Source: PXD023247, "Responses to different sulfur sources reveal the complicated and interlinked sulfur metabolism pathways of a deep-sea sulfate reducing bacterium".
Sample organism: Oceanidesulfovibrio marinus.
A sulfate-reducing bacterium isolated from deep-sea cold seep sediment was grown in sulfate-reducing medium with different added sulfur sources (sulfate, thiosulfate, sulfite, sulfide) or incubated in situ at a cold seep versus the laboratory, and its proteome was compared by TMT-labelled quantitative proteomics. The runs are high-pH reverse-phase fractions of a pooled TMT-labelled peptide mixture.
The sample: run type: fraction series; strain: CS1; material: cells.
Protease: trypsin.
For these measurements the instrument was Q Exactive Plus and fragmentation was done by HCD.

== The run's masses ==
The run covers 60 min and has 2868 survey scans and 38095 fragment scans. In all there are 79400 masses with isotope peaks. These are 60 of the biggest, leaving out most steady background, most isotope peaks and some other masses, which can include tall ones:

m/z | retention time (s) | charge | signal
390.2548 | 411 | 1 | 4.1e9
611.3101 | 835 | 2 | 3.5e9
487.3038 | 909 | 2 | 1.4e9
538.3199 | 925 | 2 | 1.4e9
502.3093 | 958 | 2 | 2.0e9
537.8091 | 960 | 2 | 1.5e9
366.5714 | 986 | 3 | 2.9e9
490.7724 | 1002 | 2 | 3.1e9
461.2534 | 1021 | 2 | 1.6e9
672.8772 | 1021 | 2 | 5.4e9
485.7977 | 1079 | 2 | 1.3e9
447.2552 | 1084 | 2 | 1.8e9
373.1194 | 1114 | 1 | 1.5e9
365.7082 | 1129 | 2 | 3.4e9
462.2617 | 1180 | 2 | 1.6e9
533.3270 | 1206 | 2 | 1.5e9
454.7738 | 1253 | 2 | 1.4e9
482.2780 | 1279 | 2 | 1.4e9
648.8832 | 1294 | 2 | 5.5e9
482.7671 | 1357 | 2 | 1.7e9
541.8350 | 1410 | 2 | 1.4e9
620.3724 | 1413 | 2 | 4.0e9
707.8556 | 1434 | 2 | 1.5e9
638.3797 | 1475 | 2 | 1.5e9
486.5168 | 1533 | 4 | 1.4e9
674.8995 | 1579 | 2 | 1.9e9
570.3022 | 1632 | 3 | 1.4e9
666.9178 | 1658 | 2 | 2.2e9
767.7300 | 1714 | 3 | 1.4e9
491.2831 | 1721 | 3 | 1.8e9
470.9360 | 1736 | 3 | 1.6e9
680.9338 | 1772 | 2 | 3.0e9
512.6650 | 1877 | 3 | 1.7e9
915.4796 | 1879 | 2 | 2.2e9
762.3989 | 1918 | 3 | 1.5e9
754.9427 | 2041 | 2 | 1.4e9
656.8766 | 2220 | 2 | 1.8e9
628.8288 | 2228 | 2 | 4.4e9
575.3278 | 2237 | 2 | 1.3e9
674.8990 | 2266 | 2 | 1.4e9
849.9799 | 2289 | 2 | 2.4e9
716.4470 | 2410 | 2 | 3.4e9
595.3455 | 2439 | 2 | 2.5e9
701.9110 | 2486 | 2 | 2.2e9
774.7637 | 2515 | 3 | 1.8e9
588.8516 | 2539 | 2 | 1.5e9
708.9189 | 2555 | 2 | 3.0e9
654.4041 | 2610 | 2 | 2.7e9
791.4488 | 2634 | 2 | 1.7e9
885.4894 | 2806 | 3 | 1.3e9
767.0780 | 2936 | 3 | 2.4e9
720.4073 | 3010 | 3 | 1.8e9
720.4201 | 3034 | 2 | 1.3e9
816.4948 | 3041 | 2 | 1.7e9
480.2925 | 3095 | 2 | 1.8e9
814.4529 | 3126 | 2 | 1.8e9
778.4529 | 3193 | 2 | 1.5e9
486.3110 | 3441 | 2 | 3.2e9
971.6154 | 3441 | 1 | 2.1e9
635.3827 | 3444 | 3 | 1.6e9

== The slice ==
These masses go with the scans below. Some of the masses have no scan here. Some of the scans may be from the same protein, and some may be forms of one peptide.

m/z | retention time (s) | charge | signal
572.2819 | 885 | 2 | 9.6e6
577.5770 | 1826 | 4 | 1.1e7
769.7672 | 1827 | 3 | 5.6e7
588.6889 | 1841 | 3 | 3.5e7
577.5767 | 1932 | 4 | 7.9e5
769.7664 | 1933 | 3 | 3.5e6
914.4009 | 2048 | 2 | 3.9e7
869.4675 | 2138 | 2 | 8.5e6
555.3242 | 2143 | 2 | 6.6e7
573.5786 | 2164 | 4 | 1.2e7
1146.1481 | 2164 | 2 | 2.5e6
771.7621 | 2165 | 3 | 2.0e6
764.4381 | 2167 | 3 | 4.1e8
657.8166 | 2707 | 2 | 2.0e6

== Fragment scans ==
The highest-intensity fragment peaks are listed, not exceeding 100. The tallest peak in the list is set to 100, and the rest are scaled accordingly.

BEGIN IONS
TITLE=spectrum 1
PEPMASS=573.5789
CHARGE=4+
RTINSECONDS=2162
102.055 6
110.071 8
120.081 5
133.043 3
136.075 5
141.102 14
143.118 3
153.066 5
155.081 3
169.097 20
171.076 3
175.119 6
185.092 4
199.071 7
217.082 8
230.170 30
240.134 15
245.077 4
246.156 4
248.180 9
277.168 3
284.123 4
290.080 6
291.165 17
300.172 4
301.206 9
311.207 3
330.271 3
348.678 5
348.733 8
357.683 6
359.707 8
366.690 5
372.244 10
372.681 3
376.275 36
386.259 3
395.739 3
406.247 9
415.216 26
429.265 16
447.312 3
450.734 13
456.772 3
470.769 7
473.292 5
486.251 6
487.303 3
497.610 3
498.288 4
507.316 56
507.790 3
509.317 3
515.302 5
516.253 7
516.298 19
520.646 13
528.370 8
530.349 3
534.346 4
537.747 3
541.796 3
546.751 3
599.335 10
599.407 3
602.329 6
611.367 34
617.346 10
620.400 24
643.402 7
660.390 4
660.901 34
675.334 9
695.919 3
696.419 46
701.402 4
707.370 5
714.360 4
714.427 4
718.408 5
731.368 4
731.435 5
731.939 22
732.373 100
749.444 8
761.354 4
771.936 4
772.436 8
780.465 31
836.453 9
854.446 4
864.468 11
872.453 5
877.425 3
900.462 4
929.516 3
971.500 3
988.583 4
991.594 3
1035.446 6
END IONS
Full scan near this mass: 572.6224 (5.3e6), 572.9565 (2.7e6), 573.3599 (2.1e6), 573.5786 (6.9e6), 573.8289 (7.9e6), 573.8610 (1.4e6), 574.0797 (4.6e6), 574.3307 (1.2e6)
What each peak is:
732.37  b6
507.32  y2
696.42  y8++
376.28  y1
660.90  y7++
611.37  y6++
780.47  y10++
230.17  tag ion
620.40  y3
731.94  y9++
169.10  int(PA)
516.30  b4
429.27  b3
240.13  int(PAA)
141.10  int(PA-CO)
520.65  y10+++
864.47  y5
599.34  b5-H2O
617.35  b5
372.24  b2
301.21  b1
836.45  b13++
217.08  int(TD)
528.37  int(AVK[TMT6plex])
749.44  y4
643.40  int(AVK[TMT6plex]D)
199.07  int(TD-H2O)
102.06  imm. E
473.29  int(K[TMT6plex]D)
731.44  y4-H2O
900.46  b8
701.40  int(VK[TMT6plex]DE)
498.29  b4-H2O
771.94  b12++
714.36  b6-H2O
284.12  int(DPA)
245.08  int(DE)
971.50  b9
599.41  int(AAVK[TMT6plex])
Call: [TMT6plex]-AAGSTDPAAVK[TMT6plex]DEIMK[TMT6plex]
How sure: almost certain, 99%

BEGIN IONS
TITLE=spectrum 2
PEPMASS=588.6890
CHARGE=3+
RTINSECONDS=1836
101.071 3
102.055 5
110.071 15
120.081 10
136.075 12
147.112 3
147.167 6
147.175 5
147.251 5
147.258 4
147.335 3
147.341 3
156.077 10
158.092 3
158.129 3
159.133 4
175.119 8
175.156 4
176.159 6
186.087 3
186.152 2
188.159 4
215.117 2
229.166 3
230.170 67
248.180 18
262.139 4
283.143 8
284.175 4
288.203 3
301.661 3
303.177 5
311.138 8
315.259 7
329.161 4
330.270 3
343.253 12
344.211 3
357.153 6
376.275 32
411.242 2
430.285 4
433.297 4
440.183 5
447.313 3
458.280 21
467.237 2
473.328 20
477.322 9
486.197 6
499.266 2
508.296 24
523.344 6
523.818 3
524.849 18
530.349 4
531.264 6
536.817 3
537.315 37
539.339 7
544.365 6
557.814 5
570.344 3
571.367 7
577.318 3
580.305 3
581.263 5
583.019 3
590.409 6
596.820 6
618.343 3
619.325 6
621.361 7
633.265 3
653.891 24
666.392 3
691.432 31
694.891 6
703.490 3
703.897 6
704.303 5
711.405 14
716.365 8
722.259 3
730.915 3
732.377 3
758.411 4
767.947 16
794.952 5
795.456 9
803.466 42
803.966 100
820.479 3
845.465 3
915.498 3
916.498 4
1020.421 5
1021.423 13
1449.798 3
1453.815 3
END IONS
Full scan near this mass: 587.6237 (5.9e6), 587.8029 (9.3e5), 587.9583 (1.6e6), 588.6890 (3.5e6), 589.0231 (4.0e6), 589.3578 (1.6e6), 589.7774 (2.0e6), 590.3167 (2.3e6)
What each peak is:
230.17  tag ion
537.32  b5++
376.28  y1
691.43  y4
653.89  y7++
458.28  b2
524.85  y5++
711.41  y8++
343.25  b1
120.08  imm. F
716.37  b4
621.36  b7++
315.26  a1
523.34  y2
694.89  b8++
102.06  imm. E
430.29  a2
Call: [TMT6plex]-IDEEK[TMT6plex]PAFK[TMT6plex]
How sure: almost certain, 98%

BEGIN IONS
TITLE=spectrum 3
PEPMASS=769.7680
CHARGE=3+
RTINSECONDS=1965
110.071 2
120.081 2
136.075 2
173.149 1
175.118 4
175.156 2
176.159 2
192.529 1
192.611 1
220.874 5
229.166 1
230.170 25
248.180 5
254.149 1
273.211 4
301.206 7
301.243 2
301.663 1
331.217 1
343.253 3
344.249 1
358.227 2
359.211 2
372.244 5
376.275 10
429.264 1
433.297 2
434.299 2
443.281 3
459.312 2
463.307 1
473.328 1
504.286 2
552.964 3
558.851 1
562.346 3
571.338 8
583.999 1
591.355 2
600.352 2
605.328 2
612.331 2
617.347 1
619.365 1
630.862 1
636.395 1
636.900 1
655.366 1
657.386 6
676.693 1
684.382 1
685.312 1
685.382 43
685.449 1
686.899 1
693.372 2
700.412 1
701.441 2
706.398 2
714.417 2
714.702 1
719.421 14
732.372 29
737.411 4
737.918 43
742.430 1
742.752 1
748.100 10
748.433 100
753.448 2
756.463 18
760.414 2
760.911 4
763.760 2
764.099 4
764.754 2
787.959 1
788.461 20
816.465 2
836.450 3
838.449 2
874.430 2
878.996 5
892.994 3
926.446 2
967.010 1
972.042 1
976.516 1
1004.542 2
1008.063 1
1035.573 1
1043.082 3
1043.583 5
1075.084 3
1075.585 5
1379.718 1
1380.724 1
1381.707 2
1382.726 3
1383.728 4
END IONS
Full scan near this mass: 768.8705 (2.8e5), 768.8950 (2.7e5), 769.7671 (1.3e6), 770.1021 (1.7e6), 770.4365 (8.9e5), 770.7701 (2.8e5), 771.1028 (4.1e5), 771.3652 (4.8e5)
Compared with scan 1, the neutral mass is about 16.00 Da heavier. The peaks in common include that scan's b1, b2, b3, b5, b6, b13++ and y1. Moved by the same mass, divided by the ion's charge: that scan's y3 to 636.40, y6++ to 619.37, y10++ to 788.46.
What each peak is:
748.43  prec-CH4SO+++
732.37  b6
230.17  tag ion
788.46  y10++
756.46  y10-CH4SO++
376.28  y1
301.21  b1
372.24  b2
764.10  prec-H2O+++ isotope
273.21  a1
892.99  b14++
836.45  b13++
763.76  prec-H2O+++
714.42  b11++
701.44  y4-CH4SO
459.31  y2-CH4SO
816.47  y5-CH4SO
344.25  a2
617.35  b5
429.26  b3
619.37  y6++
636.40  y3
Call: [TMT6plex]-AAGSTDPAAVK[TMT6plex]DEIM[Oxidation]K[TMT6plex]
How sure: almost certain, 99%

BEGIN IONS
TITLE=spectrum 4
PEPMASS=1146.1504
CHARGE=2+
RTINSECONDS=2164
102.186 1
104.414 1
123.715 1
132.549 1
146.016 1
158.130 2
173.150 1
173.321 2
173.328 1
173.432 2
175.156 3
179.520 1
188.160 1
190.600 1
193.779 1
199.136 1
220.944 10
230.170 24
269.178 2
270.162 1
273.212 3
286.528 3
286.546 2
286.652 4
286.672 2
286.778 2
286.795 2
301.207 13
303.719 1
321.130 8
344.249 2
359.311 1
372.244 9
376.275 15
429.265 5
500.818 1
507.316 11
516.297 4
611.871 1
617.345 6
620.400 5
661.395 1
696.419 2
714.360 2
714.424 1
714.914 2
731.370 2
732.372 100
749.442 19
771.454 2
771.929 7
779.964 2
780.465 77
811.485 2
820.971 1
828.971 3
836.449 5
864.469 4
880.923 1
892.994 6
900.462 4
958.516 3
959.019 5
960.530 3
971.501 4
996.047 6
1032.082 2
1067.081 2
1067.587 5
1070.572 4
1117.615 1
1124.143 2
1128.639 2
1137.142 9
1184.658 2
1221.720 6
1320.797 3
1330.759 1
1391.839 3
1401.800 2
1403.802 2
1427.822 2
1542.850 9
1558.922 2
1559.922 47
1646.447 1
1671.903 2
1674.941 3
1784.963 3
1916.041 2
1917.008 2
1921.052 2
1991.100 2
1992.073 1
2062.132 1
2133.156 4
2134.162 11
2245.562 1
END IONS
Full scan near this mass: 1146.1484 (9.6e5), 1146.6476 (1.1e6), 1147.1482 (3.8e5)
The same neutral mass as scan 1, in a different charge state and at about the same time. Recurring here: that scan's b13++, y1, y2, y3, y4, y5, y8++ and y10++.
What each peak is:
732.37  b6
780.47  y10++
1559.92  y10
230.17  tag ion
749.44  y4
376.28  y1
301.21  b1
507.32  y2
1542.85  b12
1137.14  prec-H2O++
372.24  b2
771.93  b12++
617.35  b5
892.99  b14++
996.05  y15++
1221.72  y6
620.40  y3
959.02  b15++ isotope
836.45  b13++
429.27  b3
864.47  y5
516.30  b4
971.50  b9
900.46  b8
1070.57  b10
958.52  b15++
1391.84  y8
273.21  a1
1320.80  y7
1674.94  y11
960.53  y14++
1784.96  b14
828.97  y11-H2O++
1991.10  y15
1671.90  b13
696.42  y8++
1427.82  b11
714.36  b6-H2O
811.49  int(PAAVK[TMT6plex]D)
344.25  a2
771.45  y10-H2O++
Call: [TMT6plex]-AAGSTDPAAVK[TMT6plex]DEIMK[TMT6plex]
How sure: almost certain, 99%

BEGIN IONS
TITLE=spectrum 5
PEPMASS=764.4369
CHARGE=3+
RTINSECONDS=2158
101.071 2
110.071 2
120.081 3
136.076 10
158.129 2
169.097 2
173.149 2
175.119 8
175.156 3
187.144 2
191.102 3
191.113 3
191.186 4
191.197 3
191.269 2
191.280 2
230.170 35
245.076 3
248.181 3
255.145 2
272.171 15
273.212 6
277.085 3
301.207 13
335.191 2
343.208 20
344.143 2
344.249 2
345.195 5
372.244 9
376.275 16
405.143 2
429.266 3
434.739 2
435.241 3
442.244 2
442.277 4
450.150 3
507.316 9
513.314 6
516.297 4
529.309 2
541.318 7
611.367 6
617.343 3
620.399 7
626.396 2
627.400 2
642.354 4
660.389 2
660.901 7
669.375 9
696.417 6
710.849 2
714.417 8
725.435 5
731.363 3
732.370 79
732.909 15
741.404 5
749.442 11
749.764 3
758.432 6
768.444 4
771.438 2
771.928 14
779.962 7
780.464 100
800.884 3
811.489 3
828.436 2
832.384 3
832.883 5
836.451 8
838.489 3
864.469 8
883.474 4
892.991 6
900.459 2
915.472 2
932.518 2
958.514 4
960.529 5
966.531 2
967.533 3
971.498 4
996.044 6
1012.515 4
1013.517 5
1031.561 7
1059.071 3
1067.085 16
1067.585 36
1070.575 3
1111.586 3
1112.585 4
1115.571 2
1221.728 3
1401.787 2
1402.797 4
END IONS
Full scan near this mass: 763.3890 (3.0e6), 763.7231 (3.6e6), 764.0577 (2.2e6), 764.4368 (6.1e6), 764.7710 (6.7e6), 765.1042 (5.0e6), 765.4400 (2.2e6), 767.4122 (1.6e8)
Same neutral mass as scan 1, at another charge and at about the same time. The peaks in common include scan 1's y2, y3, y4, y5, y6++, y7++, y8++ and y10++.
What each peak is:
780.46  y10++
732.37  b6
230.17  tag ion
376.28  y1
771.93  b12++
301.21  b1
749.44  y4
372.24  b2
507.32  y2
714.42  b11++
836.45  b13++
864.47  y5
620.40  y3
660.90  y7++
611.37  y6++
996.04  y15++
758.43  prec-H2O+++
696.42  y8++
892.99  b14++
273.21  a1
960.53  y14++
516.30  b4
971.50  b9
958.51  b15++
245.08  int(DE)
429.27  b3
617.34  b5
1221.73  y6
811.49  int(PAAVK[TMT6plex]D)
1070.58  b10
169.10  int(PA)
344.25  a2
900.46  b8
Call: [TMT6plex]-AAGSTDPAAVK[TMT6plex]DEIMK[TMT6plex]
How sure: almost certain, 99%
Another precursor seems to contribute: [TMT6plex]-DPVQVDEVM[Oxidation]EQM[Oxidation]LAVAPR, charge 3, m/z 763.39; its peaks: y1 175.12, y2 272.17, y3 343.21, y4 442.28, y5 513.31, b3 541.32, y6 626.40, b4 669.38, b5 768.44, b6 883.47, b7 1012.52, b8 1111.59

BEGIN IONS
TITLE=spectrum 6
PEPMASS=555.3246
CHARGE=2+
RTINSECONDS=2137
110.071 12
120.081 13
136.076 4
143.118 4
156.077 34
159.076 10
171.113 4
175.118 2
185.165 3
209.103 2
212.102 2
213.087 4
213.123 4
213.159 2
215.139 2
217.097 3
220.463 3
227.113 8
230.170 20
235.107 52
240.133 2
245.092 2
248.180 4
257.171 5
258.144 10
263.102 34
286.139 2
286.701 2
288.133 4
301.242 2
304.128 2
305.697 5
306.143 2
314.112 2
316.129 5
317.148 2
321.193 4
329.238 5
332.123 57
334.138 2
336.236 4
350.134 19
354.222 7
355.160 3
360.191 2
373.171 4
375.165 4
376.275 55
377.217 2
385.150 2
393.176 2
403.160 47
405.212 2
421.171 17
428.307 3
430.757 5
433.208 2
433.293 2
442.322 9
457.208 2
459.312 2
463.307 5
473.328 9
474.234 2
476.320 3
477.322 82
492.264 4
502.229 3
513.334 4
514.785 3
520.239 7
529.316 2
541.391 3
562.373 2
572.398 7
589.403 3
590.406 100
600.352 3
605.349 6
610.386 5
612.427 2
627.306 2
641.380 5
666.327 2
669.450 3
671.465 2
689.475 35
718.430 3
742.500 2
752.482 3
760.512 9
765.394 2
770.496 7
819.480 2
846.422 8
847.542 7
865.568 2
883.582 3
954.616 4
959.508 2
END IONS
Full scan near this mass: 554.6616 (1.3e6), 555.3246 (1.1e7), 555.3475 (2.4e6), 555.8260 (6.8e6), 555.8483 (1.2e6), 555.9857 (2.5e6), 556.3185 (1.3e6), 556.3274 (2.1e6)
What each peak is:
590.41  y3
477.32  y2
332.12  b3-H2O
376.28  y1
235.11  a2
403.16  b4-H2O
689.48  y4
263.10  b2
230.17  tag ion
350.13  b3
421.17  b4
120.08  imm. F
258.14  int(SAV)
159.08  int(SA)
760.51  y5
520.24  b5
847.54  y6
572.40  y3-H2O
171.11  int(AV)
336.24  y4-H2O++
143.12  int(AV-CO)
288.13  int(FSA-H2O)
502.23  b5-H2O
185.17  int(VL-CO)
240.13  int(SAV-H2O)
742.50  y5-H2O
671.47  y4-H2O
306.14  int(FSA)
405.21  int(FSAV)
245.09  b2-H2O
213.16  int(VL)
393.18  a4
459.31  y2-H2O
215.14  int(LT)
Call: DFSAVLTK[TMT6plex]
How sure: almost certain, 99%

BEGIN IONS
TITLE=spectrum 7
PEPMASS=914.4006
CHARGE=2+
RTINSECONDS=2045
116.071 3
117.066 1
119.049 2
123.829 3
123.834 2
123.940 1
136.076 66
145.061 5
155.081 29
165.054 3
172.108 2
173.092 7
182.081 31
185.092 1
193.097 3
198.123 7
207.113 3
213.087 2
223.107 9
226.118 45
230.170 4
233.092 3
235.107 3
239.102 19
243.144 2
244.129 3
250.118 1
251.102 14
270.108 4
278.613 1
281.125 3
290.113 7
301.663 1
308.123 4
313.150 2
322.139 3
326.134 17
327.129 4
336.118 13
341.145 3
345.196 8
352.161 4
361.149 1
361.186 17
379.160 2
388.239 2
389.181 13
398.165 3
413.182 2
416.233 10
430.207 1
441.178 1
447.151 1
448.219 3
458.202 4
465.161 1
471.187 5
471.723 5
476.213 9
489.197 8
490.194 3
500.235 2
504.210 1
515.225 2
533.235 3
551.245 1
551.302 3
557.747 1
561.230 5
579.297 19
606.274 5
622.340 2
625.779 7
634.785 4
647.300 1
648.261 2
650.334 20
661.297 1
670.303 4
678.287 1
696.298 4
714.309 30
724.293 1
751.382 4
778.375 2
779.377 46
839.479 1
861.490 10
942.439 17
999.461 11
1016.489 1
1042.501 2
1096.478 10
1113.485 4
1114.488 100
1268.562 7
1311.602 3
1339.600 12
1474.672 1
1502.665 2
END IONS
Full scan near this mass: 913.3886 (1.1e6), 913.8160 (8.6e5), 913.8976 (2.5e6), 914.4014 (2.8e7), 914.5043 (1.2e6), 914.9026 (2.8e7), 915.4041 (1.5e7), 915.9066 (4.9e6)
What each peak is:
1114.49  b8
136.08  imm. Y
779.38  b5
226.12  int(PGA)
182.08  y1
714.31  y7
155.08  int(PG)
650.33  b4
579.30  b3
239.10  y2
942.44  b6
326.13  y3
251.10  int(YS)
336.12  int(YGD)
389.18  int(PGAY)
1339.60  b11
999.46  b7
416.23  b2
1096.48  b8-H2O
476.21  int(PGAYS)
223.11  int(YS-CO)
489.20  y4
345.20  b1
1268.56  b10
145.06  int(SG)
471.19  y4-H2O
696.30  y7-H2O
270.11  int(GDP)
308.12  y3-H2O
230.17  tag ion
751.38  a5
327.13  int(GDPG)
551.30  a3
235.11  int(AY)
1311.60  a11
207.11  int(AY-CO)
341.15  int(DPGA)
533.24  int(PGAYSG)
233.09  int(YS-H2O)
322.14  int(AYS)
388.24  a2
622.34  a4
1502.67  b12
213.09  int(DP)
379.16  int(GAYS)
117.07  int(SG-CO)
465.16  int(EYGD)
1474.67  a12
185.09  int(DP-CO)
Call: [TMT6plex]-DAYAEYGDPGAYSGY
How sure: almost certain, 99%

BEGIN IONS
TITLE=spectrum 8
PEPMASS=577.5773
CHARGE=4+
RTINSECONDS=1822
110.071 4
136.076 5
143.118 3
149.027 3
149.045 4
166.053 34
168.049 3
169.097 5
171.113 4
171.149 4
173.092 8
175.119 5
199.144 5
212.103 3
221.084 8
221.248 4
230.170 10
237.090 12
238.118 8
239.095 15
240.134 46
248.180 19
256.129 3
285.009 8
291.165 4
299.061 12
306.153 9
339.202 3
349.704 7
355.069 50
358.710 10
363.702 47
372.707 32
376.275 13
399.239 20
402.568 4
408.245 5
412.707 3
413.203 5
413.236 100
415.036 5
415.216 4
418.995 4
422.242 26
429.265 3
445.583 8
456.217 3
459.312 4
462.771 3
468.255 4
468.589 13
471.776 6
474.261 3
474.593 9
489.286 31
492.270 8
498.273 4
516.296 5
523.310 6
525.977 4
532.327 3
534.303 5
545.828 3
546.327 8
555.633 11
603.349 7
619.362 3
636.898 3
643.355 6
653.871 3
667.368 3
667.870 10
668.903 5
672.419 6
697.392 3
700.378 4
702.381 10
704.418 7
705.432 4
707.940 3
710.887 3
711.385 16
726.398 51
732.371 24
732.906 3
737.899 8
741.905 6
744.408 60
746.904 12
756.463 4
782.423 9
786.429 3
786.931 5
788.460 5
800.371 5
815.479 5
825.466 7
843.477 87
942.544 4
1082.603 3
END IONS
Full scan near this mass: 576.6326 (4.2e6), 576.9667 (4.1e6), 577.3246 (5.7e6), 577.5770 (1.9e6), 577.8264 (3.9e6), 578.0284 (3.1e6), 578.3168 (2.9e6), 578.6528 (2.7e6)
The same neutral mass as scan 3, in a different charge state, but 2 min earlier. Shared peaks include scan 3's b3, b6, y1, y6++ and y10++.
What each peak is:
732.37  b6
376.28  y1
230.17  tag ion
704.42  y8++
672.42  y8-CH4SO++
523.31  y2
788.46  y10++
668.90  y7++
516.30  b4
756.46  y10-CH4SO++
459.31  y2-CH4SO
525.98  y10+++
429.27  b3
636.90  y7-CH4SO++
619.36  y6++
Call: [TMT6plex]-AAGSTDPAAVK[TMT6plex]DEIM[Oxidation]K[TMT6plex]
How sure: highly likely, 90%

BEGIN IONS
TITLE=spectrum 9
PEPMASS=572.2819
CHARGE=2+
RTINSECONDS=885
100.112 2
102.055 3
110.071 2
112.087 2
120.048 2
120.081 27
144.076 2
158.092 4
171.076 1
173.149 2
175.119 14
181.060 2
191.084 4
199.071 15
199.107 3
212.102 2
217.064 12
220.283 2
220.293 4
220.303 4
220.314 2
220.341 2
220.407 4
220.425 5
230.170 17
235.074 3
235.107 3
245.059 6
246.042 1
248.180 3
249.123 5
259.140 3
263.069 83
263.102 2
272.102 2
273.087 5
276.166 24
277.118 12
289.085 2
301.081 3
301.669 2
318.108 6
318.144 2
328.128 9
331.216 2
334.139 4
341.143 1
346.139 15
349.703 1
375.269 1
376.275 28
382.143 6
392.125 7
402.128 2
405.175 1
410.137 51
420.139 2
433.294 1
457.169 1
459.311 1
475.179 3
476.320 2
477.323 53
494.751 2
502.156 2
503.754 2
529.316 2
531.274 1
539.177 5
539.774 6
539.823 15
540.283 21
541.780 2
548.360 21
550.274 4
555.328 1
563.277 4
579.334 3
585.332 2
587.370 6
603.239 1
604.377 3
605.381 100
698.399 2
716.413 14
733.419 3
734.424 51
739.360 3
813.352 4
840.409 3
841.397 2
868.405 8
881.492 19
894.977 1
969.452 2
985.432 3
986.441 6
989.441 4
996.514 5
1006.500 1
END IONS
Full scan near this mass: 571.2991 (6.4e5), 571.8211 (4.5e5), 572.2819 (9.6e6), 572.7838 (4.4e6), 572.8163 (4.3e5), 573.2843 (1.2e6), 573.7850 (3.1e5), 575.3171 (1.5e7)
What each peak is:
605.38  y4
263.07  b2
477.32  y2
410.14  b3
734.42  y5
376.28  y1
120.08  imm. F
540.28  prec-CH4SO++
548.36  y3
881.49  y6
230.17  tag ion
346.14  b3-CH4SO
199.07  b2-CH4SO
716.41  y5-H2O
277.12  int(FE)
392.13  b3-H2O
382.14  a3
245.06  b2-H2O
587.37  y4-H2O
249.12  int(FE-CO)
539.18  b4
996.51  y7
563.28  prec-H2O++
334.14  int(FEG)
102.06  imm. E
475.18  b4-CH4SO
235.07  a2
235.11  int(DF-CO)
120.05  a1
263.10  int(DF)
405.18  int(FEGA)
459.31  y2-H2O
603.24  b6-CH4SO
Call: M[Oxidation]DFEGATK[TMT6plex]
How sure: almost certain, 99%

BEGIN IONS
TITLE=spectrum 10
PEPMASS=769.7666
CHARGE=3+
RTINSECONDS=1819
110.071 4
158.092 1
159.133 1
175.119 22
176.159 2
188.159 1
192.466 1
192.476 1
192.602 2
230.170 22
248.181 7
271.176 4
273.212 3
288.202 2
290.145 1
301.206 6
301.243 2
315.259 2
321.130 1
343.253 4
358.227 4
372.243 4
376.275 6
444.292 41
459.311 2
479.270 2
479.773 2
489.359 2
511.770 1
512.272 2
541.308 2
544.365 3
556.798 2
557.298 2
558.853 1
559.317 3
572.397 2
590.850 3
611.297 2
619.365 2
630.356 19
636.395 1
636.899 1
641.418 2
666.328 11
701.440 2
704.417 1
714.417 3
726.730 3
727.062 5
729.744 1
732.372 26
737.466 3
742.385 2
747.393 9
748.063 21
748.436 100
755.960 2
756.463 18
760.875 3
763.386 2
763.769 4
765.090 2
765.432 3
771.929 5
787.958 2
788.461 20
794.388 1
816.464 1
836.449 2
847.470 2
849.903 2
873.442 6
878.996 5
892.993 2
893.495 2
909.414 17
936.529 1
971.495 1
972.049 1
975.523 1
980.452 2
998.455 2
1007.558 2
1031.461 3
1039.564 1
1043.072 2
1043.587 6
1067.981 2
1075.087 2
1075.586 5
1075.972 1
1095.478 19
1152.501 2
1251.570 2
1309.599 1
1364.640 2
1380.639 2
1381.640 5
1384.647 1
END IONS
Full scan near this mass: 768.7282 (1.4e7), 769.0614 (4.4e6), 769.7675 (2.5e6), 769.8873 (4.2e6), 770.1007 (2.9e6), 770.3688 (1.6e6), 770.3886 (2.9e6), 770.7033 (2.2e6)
Same neutral mass as scan 8, at another charge and at about the same time. Shared peaks include that scan's b6, y1, y6++, y8++ and y10++.
What each peak is:
748.44  prec-CH4SO+++
732.37  b6
230.17  tag ion
788.46  y10++
756.46  y10-CH4SO++
301.21  b1
376.28  y1
771.93  b12++
372.24  b2
273.21  a1
765.43  y4
714.42  b11++
701.44  y4-CH4SO
836.45  b13++
893.50  b14++ isotope
459.31  y2-CH4SO
572.40  y3-CH4SO
619.37  y6++
892.99  b14++
971.50  b9
816.46  y5-CH4SO
704.42  y8++
636.40  y3
Call: [TMT6plex]-AAGSTDPAAVK[TMT6plex]DEIM[Oxidation]K[TMT6plex]
How sure: almost certain, 99%

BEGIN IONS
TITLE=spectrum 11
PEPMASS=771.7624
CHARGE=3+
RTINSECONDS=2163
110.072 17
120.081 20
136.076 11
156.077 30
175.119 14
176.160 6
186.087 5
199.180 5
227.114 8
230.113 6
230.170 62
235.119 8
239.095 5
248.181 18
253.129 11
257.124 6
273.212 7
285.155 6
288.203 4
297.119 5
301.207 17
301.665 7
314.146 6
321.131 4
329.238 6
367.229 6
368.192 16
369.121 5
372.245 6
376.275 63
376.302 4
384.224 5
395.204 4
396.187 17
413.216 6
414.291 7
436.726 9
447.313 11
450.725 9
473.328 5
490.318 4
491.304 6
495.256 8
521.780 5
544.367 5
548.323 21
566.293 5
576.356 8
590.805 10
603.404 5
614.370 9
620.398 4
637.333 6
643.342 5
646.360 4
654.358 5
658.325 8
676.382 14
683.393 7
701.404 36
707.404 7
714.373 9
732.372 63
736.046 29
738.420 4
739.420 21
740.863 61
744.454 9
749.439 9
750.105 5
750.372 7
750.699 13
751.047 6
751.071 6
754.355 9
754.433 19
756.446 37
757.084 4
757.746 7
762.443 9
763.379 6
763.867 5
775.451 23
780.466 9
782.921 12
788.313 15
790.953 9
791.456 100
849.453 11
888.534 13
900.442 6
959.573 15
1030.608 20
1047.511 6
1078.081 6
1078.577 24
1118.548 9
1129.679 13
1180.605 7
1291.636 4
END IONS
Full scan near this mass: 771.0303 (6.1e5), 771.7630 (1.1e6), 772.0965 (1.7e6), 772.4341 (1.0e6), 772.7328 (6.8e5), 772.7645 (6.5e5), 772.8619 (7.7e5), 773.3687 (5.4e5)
What each peak is:
791.46  y10++
376.28  y1
732.37  b6
230.17  tag ion
301.21  b1
782.92  b12++
749.44  y4
273.21  a1
707.40  y8++
372.25  b2
620.40  y3
Call: [TMT6plex]-AAGSTDPAAVK[TMT6plex]DEIMK[TMT6plex] + a sodium ion in place of a proton (+21.982 Da) (site open)
How sure: about even, 40%

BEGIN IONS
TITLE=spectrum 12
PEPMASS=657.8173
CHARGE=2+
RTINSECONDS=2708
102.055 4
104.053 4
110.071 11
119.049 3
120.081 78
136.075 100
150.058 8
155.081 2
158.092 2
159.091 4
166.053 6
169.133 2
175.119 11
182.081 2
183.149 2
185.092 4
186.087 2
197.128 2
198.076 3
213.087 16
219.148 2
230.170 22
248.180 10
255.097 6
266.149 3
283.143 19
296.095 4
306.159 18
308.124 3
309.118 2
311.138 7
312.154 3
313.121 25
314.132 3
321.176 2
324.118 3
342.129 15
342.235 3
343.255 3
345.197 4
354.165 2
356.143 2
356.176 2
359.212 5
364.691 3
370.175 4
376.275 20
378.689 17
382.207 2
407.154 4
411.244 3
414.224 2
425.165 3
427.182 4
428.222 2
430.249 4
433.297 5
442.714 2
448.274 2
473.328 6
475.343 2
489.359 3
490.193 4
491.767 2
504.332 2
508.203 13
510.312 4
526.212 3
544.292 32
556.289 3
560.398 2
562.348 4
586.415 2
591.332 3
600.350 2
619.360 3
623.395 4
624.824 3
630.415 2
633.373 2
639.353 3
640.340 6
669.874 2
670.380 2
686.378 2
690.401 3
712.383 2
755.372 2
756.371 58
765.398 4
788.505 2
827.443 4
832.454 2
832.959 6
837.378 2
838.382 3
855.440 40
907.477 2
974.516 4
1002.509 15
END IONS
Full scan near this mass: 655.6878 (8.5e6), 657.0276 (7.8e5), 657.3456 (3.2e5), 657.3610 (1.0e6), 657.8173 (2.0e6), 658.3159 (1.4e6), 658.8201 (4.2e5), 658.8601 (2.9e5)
What each peak is:
136.08  imm. Y
120.08  imm. F
756.37  b5
855.44  b6
544.29  b3
313.12  y2
230.17  tag ion
283.14  int(FY-CO)
213.09  int(PD)
1002.51  b7
150.06  y1
311.14  int(FY)
359.21  b1
430.25  b2
827.44  a6
102.06  imm. E
185.09  int(PD-CO)
974.52  a7
104.05  imm. M
312.15  int(PDV)
186.09  int(AN)
158.09  int(AN-CO)
Call: [TMT6plex]-EANPDVFYM
How sure: almost certain, 99%

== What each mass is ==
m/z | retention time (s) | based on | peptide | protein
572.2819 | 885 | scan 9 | M[Oxidation]DFEGATK[TMT6plex] | Branched-chain amino acid ABC transporter substrate-binding protein (A0A6P1ZNW6)
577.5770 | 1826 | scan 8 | [TMT6plex]-AAGSTDPAAVK[TMT6plex]DEIM[Oxidation]K[TMT6plex] | Branched-chain amino acid ABC transporter substrate-binding protein (A0A6P1ZNW6)
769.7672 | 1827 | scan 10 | [TMT6plex]-AAGSTDPAAVK[TMT6plex]DEIM[Oxidation]K[TMT6plex] | Branched-chain amino acid ABC transporter substrate-binding protein (A0A6P1ZNW6)
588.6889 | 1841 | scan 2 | [TMT6plex]-IDEEK[TMT6plex]PAFK[TMT6plex] | Branched-chain amino acid ABC transporter substrate-binding protein (A0A6P1ZNW6)
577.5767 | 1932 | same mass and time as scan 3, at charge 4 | [TMT6plex]-AAGSTDPAAVK[TMT6plex]DEIM[Oxidation]K[TMT6plex] | Branched-chain amino acid ABC transporter substrate-binding protein (A0A6P1ZNW6)
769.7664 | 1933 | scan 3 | [TMT6plex]-AAGSTDPAAVK[TMT6plex]DEIM[Oxidation]K[TMT6plex] | Branched-chain amino acid ABC transporter substrate-binding protein (A0A6P1ZNW6)
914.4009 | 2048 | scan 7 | [TMT6plex]-DAYAEYGDPGAYSGY | Branched-chain amino acid ABC transporter substrate-binding protein (A0A6P1ZNW6)
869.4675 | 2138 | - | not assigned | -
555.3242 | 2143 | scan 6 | DFSAVLTK[TMT6plex] | Branched-chain amino acid ABC transporter substrate-binding protein (A0A6P1ZNW6)
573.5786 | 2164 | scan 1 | [TMT6plex]-AAGSTDPAAVK[TMT6plex]DEIMK[TMT6plex] | Branched-chain amino acid ABC transporter substrate-binding protein (A0A6P1ZNW6)
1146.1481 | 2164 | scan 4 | [TMT6plex]-AAGSTDPAAVK[TMT6plex]DEIMK[TMT6plex] | Branched-chain amino acid ABC transporter substrate-binding protein (A0A6P1ZNW6)
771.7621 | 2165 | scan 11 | [TMT6plex]-AAGSTDPAAVK[TMT6plex]DEIMK[TMT6plex] and a sodium ion in place of a proton (+21.982 Da), position not fixed by the fragments (only a guess) | Branched-chain amino acid ABC transporter substrate-binding protein (A0A6P1ZNW6), if the peptide is right
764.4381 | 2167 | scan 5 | [TMT6plex]-AAGSTDPAAVK[TMT6plex]DEIMK[TMT6plex] | Branched-chain amino acid ABC transporter substrate-binding protein (A0A6P1ZNW6)
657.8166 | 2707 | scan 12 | [TMT6plex]-EANPDVFYM | Branched-chain amino acid ABC transporter substrate-binding protein (A0A6P1ZNW6)

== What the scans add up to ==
- Scans 1, 2, 3, 4, 5, 6, 7, 8, 9, 10 and 12: 6 peptides of Branched-chain amino acid ABC transporter substrate-binding protein (DQK91_04950, A0A6P1ZNW6). These scans cover residues 207-214, 217-225, 278-286, 290-304 and 318-341 of its 377 residues. Scan 11 may belong here too.